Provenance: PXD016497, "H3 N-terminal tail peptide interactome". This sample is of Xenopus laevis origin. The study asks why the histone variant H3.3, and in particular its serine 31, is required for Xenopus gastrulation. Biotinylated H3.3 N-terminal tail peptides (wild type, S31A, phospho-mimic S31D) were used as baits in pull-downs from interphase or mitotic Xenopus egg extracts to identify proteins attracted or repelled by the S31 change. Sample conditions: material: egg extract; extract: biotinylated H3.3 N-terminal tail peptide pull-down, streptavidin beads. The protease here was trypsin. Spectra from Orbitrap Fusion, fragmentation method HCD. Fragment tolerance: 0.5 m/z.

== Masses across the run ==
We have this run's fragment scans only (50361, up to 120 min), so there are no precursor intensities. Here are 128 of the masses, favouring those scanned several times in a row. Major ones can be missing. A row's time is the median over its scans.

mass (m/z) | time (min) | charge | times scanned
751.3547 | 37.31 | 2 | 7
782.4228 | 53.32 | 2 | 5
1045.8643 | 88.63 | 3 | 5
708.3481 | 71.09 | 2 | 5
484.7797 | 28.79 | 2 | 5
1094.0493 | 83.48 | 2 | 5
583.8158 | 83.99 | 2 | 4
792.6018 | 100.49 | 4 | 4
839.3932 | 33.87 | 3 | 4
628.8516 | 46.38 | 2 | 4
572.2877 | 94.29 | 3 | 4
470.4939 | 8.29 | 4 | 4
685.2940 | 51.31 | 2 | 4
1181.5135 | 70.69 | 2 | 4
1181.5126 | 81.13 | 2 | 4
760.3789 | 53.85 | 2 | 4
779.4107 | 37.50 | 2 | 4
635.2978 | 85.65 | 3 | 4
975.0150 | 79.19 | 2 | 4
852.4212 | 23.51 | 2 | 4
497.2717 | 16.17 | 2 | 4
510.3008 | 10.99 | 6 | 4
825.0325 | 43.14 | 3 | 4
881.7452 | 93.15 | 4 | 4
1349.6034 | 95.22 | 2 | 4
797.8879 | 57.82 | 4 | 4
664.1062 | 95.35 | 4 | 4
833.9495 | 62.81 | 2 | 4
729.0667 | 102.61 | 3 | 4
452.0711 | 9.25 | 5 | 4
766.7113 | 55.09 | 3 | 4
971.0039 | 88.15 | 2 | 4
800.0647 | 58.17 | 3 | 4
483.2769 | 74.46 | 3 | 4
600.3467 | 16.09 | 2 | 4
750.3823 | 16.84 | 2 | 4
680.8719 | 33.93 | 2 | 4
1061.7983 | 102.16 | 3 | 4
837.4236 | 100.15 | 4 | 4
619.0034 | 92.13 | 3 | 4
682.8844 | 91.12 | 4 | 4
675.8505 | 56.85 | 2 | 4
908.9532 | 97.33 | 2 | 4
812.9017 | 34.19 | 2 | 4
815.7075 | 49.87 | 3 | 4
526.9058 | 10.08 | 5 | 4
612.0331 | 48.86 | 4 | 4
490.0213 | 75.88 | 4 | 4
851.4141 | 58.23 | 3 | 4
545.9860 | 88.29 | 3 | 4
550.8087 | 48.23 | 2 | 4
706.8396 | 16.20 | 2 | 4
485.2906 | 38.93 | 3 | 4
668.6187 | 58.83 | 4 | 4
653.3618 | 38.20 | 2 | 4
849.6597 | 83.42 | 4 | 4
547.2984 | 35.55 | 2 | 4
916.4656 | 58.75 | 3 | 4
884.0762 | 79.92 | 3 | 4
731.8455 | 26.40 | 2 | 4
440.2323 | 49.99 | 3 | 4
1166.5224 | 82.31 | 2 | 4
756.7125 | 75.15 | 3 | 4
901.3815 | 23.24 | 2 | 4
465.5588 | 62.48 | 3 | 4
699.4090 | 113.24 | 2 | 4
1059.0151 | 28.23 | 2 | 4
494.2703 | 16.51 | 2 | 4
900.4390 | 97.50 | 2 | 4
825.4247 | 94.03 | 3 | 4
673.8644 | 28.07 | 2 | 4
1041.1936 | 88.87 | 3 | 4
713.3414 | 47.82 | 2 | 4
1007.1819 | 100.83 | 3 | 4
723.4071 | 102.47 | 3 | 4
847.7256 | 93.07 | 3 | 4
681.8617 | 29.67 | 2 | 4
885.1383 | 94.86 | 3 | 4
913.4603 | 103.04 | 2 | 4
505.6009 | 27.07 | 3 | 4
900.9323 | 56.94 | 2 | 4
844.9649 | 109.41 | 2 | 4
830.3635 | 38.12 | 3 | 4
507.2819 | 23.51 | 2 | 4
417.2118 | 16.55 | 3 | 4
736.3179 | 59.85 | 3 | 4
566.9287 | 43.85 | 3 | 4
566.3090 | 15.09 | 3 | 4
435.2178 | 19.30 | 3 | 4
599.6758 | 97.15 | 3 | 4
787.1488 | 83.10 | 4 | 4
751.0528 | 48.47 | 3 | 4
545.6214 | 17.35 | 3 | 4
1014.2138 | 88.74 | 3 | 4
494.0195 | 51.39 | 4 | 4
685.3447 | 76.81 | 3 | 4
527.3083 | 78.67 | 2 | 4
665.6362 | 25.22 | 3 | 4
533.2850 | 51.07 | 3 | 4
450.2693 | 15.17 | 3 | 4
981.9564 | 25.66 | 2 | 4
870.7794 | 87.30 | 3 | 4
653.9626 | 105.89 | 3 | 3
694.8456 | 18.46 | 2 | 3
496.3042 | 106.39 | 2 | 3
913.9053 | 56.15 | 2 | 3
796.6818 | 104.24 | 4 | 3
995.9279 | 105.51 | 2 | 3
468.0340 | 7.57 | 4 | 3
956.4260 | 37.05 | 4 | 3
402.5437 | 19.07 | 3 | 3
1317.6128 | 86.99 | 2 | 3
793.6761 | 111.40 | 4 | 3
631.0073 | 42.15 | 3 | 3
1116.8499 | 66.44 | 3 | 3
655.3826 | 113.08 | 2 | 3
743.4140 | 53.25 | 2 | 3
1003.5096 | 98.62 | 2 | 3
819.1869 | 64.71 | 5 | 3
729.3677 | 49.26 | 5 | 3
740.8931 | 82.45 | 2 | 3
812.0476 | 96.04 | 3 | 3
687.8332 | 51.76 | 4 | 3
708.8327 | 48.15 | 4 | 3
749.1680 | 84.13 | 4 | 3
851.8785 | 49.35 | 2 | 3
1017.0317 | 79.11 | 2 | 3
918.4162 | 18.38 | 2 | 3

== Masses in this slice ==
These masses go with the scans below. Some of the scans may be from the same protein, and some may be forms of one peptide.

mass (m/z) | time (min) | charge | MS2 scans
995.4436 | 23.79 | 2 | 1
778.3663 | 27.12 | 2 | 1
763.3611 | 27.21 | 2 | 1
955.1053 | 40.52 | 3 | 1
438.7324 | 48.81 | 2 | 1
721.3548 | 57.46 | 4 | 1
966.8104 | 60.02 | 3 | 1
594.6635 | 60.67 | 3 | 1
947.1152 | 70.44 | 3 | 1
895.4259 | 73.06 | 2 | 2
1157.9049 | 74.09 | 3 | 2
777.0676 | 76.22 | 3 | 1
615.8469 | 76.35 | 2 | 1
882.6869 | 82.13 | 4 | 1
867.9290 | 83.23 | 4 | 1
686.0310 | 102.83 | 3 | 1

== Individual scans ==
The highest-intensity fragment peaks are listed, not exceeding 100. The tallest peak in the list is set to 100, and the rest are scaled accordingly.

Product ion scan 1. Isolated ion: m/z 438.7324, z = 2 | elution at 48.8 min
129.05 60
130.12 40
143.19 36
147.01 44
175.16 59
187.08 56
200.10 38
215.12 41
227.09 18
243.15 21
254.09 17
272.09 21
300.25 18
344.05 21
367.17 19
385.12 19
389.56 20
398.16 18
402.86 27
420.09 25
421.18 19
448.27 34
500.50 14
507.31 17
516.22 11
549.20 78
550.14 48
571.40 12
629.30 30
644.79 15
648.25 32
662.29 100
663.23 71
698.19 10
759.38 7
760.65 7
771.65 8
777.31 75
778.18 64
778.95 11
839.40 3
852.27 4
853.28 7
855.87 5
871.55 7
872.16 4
Annotation: 175.16: y1, 187.08: a2, 215.12: b2, 300.25: a3, 344.05: y2-NH3, 389.56: y6 2+, 448.27: y3, 516.22: b5, 549.20: y4, 662.29: y5, 759.38: y6-H2O, 777.31: y6
What it could be:
- VDLTSWR [99%]

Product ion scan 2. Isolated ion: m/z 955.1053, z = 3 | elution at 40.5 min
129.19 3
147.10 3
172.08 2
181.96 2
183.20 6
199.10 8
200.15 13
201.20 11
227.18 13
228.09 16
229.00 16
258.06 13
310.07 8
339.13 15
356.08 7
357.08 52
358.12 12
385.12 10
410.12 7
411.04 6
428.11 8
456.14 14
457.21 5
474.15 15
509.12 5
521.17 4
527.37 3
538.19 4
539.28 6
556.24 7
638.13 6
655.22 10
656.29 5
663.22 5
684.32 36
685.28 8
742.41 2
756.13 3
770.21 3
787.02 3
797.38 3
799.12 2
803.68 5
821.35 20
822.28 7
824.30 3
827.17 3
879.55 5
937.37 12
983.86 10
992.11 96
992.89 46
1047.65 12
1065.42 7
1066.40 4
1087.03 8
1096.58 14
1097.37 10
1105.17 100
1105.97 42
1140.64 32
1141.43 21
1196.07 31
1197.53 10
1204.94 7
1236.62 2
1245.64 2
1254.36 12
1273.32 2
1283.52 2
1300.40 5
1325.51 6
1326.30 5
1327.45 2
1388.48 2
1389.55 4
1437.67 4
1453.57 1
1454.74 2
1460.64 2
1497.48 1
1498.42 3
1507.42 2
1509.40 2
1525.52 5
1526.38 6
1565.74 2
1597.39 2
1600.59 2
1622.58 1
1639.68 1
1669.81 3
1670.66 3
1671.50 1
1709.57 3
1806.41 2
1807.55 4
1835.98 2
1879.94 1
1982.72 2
Annotation: none made
What it could be: unknown

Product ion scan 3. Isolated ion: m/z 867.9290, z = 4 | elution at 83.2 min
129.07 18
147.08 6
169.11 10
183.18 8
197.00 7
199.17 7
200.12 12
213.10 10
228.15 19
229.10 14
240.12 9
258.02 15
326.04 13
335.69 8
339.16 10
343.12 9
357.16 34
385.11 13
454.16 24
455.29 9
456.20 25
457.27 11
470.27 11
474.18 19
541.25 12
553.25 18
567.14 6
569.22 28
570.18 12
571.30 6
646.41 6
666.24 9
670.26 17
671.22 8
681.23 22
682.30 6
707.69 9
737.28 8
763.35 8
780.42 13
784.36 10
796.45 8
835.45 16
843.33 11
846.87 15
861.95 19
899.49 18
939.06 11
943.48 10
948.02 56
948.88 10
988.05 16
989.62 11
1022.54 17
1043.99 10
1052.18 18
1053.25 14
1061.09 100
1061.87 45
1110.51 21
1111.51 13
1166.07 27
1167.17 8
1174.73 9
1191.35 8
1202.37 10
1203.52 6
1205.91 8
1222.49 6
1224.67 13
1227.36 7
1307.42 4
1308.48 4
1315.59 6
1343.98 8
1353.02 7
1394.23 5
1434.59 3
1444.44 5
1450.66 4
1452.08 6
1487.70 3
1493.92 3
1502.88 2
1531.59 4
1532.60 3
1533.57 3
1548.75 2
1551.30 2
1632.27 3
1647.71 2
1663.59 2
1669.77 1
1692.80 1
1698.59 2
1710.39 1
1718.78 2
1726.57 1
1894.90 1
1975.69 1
Annotation: 129.07: y1-H2O, 147.08: y1, 258.02: y2-NH3, 335.69: y6 2+, 339.16: b3-H2O, 357.16: b3, 385.11: y3-H2O, 456.20: b4, 457.27: b4 iso1, 474.18: y4, 569.22: b5, 570.18: b5 iso1, 666.24: b6, 670.26: y6, 671.22: y6 iso1, 707.69: y19 3+, 784.36: y7, 899.49: y8 or y16 2+, 939.06: y17-H2O 2+, 948.02: y17 2+, 1022.54: b9, 1052.18: y19-H2O 2+, 1061.09: y19 2+, 1110.51: y20 2+, 1174.73: y21 2+, 1315.59: y12, 1450.66: y26 2+, 1531.59: y14, 1532.60: y14 iso1, 1894.90: y17
What it could be:
- VEQVLPVEQVQVPEPEHSELGMDDNPVAQQK [99%]

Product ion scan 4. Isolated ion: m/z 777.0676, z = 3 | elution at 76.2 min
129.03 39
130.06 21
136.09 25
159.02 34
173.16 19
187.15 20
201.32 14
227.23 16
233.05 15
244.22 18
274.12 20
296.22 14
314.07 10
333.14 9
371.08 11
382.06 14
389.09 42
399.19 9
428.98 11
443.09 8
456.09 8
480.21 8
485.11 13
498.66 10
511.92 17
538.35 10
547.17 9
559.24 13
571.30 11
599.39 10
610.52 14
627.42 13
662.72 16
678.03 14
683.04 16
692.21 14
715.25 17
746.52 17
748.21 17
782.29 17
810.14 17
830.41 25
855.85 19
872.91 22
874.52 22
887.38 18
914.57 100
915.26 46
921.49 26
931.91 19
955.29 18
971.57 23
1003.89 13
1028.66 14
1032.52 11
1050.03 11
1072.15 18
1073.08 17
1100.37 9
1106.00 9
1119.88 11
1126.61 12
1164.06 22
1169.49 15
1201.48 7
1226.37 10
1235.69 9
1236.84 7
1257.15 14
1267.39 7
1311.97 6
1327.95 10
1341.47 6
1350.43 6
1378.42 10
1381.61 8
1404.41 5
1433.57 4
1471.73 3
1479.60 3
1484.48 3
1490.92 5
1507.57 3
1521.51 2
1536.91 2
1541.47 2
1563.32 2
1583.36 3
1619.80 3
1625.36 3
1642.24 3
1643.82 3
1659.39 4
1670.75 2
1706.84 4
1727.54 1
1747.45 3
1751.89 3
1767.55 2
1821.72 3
Annotation: 159.02: a2, 187.15: b2, 274.12: b3, 371.08: b4-H2O, 389.09: b4, 428.98: y11 3+, 547.17: y4, 599.39: b6, 715.25: y19 3+, 748.21: y20 3+, 914.57: y16 2+, 971.57: y8, 1028.66: y18 2+, 1072.15: y19 2+, 1536.91: b15-H2O
What it could be:
- SVSDIPETESLVTVPLDDRTR [99%]

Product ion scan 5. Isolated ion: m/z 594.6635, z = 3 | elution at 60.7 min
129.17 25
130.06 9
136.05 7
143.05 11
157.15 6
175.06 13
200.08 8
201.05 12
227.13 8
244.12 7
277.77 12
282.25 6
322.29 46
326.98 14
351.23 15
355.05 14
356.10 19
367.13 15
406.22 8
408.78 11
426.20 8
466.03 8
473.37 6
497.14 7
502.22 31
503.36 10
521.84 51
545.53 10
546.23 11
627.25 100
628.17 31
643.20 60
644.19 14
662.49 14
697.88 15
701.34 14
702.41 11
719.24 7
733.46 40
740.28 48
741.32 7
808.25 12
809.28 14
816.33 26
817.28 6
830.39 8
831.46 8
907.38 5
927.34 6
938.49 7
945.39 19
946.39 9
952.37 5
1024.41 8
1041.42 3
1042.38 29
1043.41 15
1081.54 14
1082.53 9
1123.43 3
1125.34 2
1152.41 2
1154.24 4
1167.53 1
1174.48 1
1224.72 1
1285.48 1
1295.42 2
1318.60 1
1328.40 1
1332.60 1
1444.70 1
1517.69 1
Annotation: 157.15: y1-H2O, 175.06: y1, 200.08: b3 2+, 351.23: y6 2+, 408.78: y7 2+, 466.03: b12 3+, 473.37: y8 2+, 502.22: y4, 503.36: y4 iso1, 521.84: y9 2+, 627.25: b5, 628.17: b5 iso1, 701.34: y6, 740.28: b6, 741.32: b6 iso1, 816.33: y7, 817.28: y7 iso1, 927.34: y8-H2O, 938.49: a8, 945.39: y8, 946.39: y8 iso1, 1024.41: y9-H2O, 1042.38: y9, 1043.41: y9 iso1, 1081.54: b9, 1082.53: b9 iso1, 1152.41: b10
What it could be:
- RIELDIPEDAKDVIR [99%]

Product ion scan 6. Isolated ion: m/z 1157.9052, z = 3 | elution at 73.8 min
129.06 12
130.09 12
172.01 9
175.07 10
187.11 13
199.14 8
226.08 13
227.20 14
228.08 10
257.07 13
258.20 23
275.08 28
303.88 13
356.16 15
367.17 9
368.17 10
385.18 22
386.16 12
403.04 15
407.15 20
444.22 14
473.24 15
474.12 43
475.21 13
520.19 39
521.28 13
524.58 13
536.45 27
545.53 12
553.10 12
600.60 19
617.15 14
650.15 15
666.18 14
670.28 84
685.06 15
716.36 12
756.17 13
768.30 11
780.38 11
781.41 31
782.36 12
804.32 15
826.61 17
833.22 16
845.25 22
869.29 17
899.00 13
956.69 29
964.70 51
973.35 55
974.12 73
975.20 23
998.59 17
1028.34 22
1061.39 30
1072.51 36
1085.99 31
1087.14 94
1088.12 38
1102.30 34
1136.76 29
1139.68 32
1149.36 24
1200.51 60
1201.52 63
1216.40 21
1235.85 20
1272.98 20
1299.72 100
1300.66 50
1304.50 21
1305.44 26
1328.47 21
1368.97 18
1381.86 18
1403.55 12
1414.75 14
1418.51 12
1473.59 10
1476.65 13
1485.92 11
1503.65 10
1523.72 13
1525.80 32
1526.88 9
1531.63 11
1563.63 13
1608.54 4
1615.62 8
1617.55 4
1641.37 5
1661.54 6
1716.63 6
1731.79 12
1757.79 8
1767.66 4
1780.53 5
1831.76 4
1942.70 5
Annotation: 129.06: y1-H2O, 257.07: y2-H2O, 275.08: y2, 385.18: y3-H2O, 403.04: y3, 407.15: b4, 474.12: y4, 475.21: y4 iso1, 520.19: b5, 521.28: b5 iso1, 617.15: b6, 670.28: y6, 716.36: b7, 780.38: y7-H2O, 845.25: b8, 973.35: b9, 974.12: y17 2+, 1028.34: y9, 1072.51: b10, 1087.14: y19 2+, 1136.76: y20 2+, 1149.36: b21 2+, 1200.51: y21 2+ or b11, 1299.72: b12, 1300.66: b12 iso1, 1304.50: y11, 1476.65: y26 2+, 1525.80: b14, 1526.88: b14 iso1, 1615.62: y14-H2O, 1831.76: y16-H2O
What it could be:
- VAHVLPVEQVQVPEPESSELEM[+15.9949]DDQPVAQQK [99%]

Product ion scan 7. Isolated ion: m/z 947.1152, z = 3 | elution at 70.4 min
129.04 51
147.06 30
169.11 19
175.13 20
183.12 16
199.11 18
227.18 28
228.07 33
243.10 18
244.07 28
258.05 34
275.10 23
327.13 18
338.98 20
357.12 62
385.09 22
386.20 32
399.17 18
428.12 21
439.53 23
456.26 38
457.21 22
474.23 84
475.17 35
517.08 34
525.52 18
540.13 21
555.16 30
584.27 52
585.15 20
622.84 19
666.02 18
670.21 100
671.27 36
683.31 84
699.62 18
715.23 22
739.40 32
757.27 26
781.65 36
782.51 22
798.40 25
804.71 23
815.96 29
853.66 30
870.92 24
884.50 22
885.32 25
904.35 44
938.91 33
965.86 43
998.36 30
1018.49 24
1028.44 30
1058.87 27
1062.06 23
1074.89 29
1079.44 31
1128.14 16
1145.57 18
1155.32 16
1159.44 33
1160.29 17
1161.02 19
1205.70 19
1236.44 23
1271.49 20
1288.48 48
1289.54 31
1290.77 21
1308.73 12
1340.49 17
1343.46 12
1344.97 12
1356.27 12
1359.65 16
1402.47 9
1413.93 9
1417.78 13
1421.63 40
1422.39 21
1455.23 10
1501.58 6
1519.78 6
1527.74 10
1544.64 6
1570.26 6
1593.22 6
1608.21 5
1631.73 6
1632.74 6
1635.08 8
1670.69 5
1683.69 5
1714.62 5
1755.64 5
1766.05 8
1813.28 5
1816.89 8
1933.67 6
Relative to scan 6, this peptide measures about 632.37 Da lighter. Recurring here: that scan's y2, y4, y6 and y9.
Annotation: 129.04: y1-H2O, 147.06: y1, 258.05: y2-NH3, 275.10: y2, 357.12: b3, 385.09: y3-H2O, 386.20: y3-NH3, 456.26: b4, 474.23: y4, 475.17: y4 iso1, 584.27: b5, 585.15: b5 iso1, 670.21: y6, 671.27: y6 iso1, 683.31: b6, 757.27: y13-NH3 2+ or y13-H2O 2+, 798.40: y7, 965.86: y17 2+, 1028.44: y9, 1079.44: y19 2+, 1159.44: y10, 1160.29: y10 iso1, 1271.49: y11-NH3, 1288.48: y11, 1289.54: y11 iso1
What it could be:
- VEQVQVPEPESSELEMDDQPVAQQK [99%]

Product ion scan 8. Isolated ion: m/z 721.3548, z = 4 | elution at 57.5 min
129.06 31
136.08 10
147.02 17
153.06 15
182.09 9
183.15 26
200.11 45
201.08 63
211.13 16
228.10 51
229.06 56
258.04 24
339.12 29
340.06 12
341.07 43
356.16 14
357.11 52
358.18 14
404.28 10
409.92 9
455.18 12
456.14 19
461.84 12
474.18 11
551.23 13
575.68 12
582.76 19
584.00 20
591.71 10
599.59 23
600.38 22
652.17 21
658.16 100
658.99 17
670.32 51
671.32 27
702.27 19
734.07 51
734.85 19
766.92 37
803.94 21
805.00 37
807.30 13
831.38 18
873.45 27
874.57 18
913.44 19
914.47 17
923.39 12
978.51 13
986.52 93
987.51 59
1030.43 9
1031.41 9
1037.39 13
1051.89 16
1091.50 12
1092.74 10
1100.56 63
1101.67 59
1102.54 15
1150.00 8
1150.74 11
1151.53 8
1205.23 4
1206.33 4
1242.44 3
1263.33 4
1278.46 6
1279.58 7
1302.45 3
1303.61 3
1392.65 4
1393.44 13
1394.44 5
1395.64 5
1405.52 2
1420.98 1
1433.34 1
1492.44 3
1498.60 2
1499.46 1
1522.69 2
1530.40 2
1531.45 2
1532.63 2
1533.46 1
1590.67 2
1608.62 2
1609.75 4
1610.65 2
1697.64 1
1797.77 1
Annotation: 129.06: y1-H2O, 147.02: y1, 201.08: a2, 211.13: b2-H2O, 229.06: b2, 258.04: y2-NH3, 339.12: b3-H2O, 357.11: b3, 358.18: b3 iso1, 404.28: y7 2+, 456.14: b4 or y4-H2O, 461.84: y8 2+, 474.18: y4, 575.68: y10 2+, 582.76: y15 3+, 658.16: y17 3+, 670.32: y6, 671.32: y6 iso1, 734.07: y19 3+, 766.92: y20 3+, 803.94: b21 3+ or y21-H2O 3+, 805.00: y14 2+, 807.30: y7, 873.45: y15 2+, 923.39: b16 2+, 986.52: y17 2+, 1037.39: y9, 1051.89: y18 2+, 1091.50: y19-H2O 2+, 1100.56: y19 2+, 1150.00: y20 2+, 1263.33: y22 2+, 1279.58: y11, 1392.65: y12, 1608.62: y14
What it could be:
- VEQVQVPMPEHSELEIDDHPVAQQK [99%]

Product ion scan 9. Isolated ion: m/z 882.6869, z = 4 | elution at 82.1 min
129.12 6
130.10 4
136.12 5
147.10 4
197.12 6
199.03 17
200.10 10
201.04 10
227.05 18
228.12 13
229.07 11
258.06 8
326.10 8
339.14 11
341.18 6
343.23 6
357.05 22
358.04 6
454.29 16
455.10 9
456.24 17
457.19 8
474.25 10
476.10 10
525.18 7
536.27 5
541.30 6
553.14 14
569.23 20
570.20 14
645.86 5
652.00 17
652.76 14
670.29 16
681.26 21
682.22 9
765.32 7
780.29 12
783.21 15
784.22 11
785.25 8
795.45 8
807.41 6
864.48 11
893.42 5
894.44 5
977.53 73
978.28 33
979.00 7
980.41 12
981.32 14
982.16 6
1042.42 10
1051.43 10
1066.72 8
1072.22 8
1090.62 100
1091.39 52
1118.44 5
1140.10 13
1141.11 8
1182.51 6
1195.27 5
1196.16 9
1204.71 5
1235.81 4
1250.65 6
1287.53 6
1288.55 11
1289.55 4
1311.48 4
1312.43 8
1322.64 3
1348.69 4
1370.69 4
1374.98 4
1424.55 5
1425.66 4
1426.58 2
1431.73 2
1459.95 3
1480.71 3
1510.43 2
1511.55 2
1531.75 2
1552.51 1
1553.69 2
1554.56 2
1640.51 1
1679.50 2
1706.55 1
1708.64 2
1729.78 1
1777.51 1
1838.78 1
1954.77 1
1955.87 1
Annotation: 147.10: y1, 258.06: y2-NH3, 339.14: b3-H2O, 357.05: b3, 358.04: b3 iso1, 456.24: b4, 474.25: y4, 541.30: a5, 569.23: b5, 652.00: y17 3+, 670.29: y6, 765.32: b7, 807.41: y7, 864.48: y15 2+, 894.44: b8, 977.53: y17 2+, 979.00: b18-H2O 2+, 1042.42: y18 2+, 1051.43: y9, 1090.62: y19 2+, 1140.10: y20 2+, 1182.51: y10, 1311.48: y11, 1348.69: b12, 1424.55: y12, 1425.66: y12 iso1, 1553.69: y13
What it could be:
- VEQVLPVEQVQVPEPESSELEMEDHPVAQQK [99%]

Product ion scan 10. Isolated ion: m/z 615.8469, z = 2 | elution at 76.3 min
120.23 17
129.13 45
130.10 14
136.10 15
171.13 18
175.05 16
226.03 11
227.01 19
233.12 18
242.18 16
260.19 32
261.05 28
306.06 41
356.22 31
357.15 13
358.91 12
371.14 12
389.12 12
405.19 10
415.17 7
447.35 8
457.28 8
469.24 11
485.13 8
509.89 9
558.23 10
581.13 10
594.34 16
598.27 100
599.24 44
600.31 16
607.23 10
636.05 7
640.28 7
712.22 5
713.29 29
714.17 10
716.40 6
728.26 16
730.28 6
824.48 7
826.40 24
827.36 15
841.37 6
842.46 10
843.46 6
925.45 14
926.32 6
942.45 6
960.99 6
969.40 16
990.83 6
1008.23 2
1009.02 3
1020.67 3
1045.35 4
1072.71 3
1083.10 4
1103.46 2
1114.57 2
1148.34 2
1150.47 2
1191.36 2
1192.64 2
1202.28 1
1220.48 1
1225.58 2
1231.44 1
Annotation: none made
What it could be: none found

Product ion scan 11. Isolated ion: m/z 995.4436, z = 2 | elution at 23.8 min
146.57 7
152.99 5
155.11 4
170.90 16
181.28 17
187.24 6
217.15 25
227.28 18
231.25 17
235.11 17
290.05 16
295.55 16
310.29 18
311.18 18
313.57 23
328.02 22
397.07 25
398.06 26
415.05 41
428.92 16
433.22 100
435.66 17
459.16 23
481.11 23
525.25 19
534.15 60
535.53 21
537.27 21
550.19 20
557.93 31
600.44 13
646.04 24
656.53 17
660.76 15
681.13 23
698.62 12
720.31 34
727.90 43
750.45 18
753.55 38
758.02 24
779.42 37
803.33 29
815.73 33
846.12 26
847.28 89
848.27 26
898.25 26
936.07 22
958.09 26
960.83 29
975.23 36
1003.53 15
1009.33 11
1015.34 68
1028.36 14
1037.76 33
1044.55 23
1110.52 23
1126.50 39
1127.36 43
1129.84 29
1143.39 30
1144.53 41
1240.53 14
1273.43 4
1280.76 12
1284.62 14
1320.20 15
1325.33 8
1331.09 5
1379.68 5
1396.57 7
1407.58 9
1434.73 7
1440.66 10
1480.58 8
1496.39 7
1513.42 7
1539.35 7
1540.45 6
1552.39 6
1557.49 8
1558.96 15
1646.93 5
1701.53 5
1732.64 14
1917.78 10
Annotation: 235.11: y2, 433.22: y4, 481.11: b4, 534.15: y5, 779.42: b14 2+, 847.28: y8, 848.27: y8 iso1, 898.25: b8-H2O, 975.23: y9, 1015.34: b9, 1143.39: b10, 1240.53: b11, 1557.49: b14
What it could be:
- QNTHNYSAVQPSETPTES [99%]

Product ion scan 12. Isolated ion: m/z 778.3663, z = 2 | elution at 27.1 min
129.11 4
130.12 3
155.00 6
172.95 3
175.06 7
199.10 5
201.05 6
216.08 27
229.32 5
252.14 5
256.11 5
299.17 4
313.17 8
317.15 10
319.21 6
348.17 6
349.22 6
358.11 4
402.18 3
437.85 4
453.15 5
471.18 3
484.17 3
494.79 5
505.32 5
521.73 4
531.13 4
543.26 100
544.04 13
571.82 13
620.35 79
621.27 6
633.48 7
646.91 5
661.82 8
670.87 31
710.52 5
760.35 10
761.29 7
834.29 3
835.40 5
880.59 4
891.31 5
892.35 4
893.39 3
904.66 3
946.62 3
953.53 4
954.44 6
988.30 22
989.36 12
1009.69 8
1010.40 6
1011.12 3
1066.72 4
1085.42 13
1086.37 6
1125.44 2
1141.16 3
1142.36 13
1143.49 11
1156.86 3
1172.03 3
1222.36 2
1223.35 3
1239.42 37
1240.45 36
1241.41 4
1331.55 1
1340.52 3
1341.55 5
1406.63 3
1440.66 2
Annotation: 175.06: y1, 199.10: b2-NH3, 216.08: b2, 299.17: b3-H2O, 317.15: b3, 319.21: y3, 453.15: b5-H2O, 471.18: b5, 494.79: y9 2+, 505.32: y4, 543.26: y10 2+, 571.82: y11 2+, 620.35: y12 2+, 661.82: y13-H2O 2+, 670.87: y13 2+, 834.29: y7, 891.31: y8, 988.30: y9, 989.36: y9 iso1, 1085.42: y10, 1086.37: y10 iso1, 1125.44: y11-NH3, 1142.36: y11, 1143.49: y11 iso1, 1222.36: y12-NH3, 1239.42: y12, 1240.45: y12 iso1, 1340.52: y13
What it could be:
- SQTPGPPGSNQWGSR [99%]

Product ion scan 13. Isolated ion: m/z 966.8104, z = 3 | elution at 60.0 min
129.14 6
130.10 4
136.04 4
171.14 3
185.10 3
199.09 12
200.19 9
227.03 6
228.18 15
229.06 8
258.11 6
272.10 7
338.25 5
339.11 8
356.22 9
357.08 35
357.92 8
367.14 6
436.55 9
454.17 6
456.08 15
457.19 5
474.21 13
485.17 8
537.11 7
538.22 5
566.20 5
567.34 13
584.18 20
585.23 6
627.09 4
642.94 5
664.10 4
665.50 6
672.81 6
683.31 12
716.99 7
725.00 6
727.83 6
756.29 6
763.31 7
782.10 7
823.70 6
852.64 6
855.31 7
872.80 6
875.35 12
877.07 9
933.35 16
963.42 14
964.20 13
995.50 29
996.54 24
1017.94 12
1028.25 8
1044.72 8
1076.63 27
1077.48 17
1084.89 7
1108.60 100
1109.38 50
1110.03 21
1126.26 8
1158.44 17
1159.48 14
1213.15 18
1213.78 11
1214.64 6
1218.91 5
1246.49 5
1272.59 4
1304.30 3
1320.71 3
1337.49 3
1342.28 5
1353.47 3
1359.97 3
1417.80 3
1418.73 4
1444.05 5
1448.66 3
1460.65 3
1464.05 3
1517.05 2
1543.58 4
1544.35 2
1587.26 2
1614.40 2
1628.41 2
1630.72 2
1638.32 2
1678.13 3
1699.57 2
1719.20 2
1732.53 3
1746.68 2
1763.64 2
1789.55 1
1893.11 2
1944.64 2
Annotation: 258.11: y2-NH3, 339.11: b3-H2O, 357.08: b3, 357.92: b3 iso1, 456.08: b4, 474.21: y4, 566.20: b5-H2O, 584.18: b5, 585.23: b5 iso1, 683.31: b6, 763.31: b7-NH3, 963.42: b17-H2O 2+ or b17-NH3 2+, 995.50: y17 2+, 1108.60: y19 2+, 1158.44: y20 2+, 1213.15: b21 2+ or y21-H2O 2+, 1460.65: y12, 1763.64: y15
What it could be:
- VEQVQVPEPESSELEM[+15.9949]DNRLVAQQK [90%]

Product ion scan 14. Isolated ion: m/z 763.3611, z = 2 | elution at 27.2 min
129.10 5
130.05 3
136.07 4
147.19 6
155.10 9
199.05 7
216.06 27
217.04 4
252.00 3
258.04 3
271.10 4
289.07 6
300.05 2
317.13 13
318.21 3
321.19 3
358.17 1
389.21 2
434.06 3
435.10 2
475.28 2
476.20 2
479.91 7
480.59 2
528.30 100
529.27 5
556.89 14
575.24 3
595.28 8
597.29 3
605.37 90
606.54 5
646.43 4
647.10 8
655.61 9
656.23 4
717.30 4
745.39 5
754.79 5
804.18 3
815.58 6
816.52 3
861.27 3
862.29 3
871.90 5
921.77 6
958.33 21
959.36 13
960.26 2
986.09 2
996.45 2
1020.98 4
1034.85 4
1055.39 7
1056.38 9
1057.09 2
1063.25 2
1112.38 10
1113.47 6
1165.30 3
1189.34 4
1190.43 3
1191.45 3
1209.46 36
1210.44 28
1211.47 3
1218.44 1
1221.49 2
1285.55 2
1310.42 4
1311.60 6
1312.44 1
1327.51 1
Annotation: 199.05: b2-NH3, 216.06: b2, 271.10: y3-H2O, 300.05: b3-NH3, 317.13: b3, 475.28: y4, 528.30: y10 2+, 556.89: y11 2+, 605.37: y12 2+, 655.61: y13 2+, 717.30: y6, 804.18: y7, 861.27: y8, 958.33: y9, 959.36: y9 iso1, 1055.39: y10, 1112.38: y11, 1113.47: y11 iso1, 1209.46: y12, 1210.44: y12 iso1
What it could be:
- SQTPGPPGSNQWGGR [99%]

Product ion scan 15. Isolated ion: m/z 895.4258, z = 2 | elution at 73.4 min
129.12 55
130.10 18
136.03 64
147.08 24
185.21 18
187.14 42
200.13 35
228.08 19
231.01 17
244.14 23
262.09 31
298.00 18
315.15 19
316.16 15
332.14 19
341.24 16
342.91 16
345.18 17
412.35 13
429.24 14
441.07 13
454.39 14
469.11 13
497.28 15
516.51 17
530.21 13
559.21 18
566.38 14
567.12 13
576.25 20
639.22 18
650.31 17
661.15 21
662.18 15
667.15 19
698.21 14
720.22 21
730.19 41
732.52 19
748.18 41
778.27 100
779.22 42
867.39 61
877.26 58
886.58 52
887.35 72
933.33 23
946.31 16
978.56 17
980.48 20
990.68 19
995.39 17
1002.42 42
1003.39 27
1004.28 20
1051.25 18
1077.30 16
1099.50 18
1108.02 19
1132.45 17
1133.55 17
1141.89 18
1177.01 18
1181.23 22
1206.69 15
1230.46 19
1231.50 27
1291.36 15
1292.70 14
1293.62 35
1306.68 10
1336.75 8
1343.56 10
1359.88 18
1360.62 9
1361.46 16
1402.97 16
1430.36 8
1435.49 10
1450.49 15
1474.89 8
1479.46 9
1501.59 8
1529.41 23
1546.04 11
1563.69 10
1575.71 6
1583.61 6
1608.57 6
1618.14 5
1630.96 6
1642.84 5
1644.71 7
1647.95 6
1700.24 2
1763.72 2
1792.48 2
Annotation: none made
What it could be: not identified

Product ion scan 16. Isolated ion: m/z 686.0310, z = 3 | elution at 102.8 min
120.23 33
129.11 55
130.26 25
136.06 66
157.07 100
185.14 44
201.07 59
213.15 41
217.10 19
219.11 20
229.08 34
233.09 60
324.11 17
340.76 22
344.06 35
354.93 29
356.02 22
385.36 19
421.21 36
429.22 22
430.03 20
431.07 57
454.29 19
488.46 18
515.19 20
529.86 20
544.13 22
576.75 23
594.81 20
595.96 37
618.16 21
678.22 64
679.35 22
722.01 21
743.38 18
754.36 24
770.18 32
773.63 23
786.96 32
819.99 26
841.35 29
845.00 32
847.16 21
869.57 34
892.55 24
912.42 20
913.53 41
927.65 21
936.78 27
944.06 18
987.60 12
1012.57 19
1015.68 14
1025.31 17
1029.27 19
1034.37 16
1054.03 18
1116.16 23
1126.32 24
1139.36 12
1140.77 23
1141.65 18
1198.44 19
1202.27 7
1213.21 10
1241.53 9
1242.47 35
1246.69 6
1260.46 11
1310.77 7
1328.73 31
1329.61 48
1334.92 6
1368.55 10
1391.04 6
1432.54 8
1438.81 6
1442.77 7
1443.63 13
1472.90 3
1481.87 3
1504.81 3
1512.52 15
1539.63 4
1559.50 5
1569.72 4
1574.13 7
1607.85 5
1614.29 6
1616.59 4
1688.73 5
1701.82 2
Annotation: 129.11: y1-H2O, 136.06: immonium Y, 157.07: a2, 185.14: b2, 421.21: y6 2+, 515.19: y4, 595.96: y15 3+, 678.22: y5, 679.35: y5 iso1, 786.96: y13 2+, 841.35: y6, 912.42: y7, 927.65: y16-H2O 2+, 936.78: y16 2+, 1025.31: y8, 1140.77: y9, 1141.65: y9 iso1, 1241.53: y10, 1310.77: y11-H2O, 1328.73: y11
What it could be:
- ALSPDMLSTDIAYYLVRK [99%]

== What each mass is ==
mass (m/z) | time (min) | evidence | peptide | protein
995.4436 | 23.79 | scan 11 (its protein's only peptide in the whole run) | QNTHNYSAVQPSETPTES | frmd8 (rests on one peptide)
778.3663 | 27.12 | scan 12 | SQTPGPPGSNQWGSR | dazap1
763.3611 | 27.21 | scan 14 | SQTPGPPGSNQWGGR | a variant or close relative of dazap1
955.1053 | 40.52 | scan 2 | not assigned | -
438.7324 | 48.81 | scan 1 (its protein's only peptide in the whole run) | VDLTSWR | Guanine nucleotide-binding protein-like 1 (A0A974C7F2) (rests on one peptide)
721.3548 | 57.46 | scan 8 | VEQVQVPMPEHSELEIDDHPVAQQK | dlgap5.L
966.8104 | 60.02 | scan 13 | VEQVQVPEPESSELEM[+15.9949]DNRLVAQQK | dlgap5.L
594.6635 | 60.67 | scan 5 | RIELDIPEDAKDVIR | dlgap5.L
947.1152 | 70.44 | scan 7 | VEQVQVPEPESSELEMDDQPVAQQK | dlgap5.L
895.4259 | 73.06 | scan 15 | not assigned | -
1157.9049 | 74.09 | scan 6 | VAHVLPVEQVQVPEPESSELEM[+15.9949]DDQPVAQQK | dlgap5.L
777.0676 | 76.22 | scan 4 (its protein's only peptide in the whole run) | SVSDIPETESLVTVPLDDRTR | mybbp1a.L (rests on one peptide)
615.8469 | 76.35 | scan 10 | not assigned | -
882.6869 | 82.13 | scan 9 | VEQVLPVEQVQVPEPESSELEMEDHPVAQQK | dlgap5.L
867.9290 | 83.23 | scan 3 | VEQVLPVEQVQVPEPEHSELGMDDNPVAQQK | dlgap5.L
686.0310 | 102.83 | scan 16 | ALSPDMLSTDIAYYLVRK | asl.L

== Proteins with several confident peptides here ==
- Scans 3, 5, 6, 7, 8, 9 and 13: 7 peptides of Uncharacterized protein LOC735156 isoform X1 (dlgap5.L, A0A8J1LF02). These scans cover residues 384-408, 521-576, 652-676, 801-831, 985-1015 and 1214-1228 of its 1599 residues.
- Scans 12 and 14: 2 peptides of DAZ-associated protein 1 (dazap1, Q98SJ2) or of its close relatives.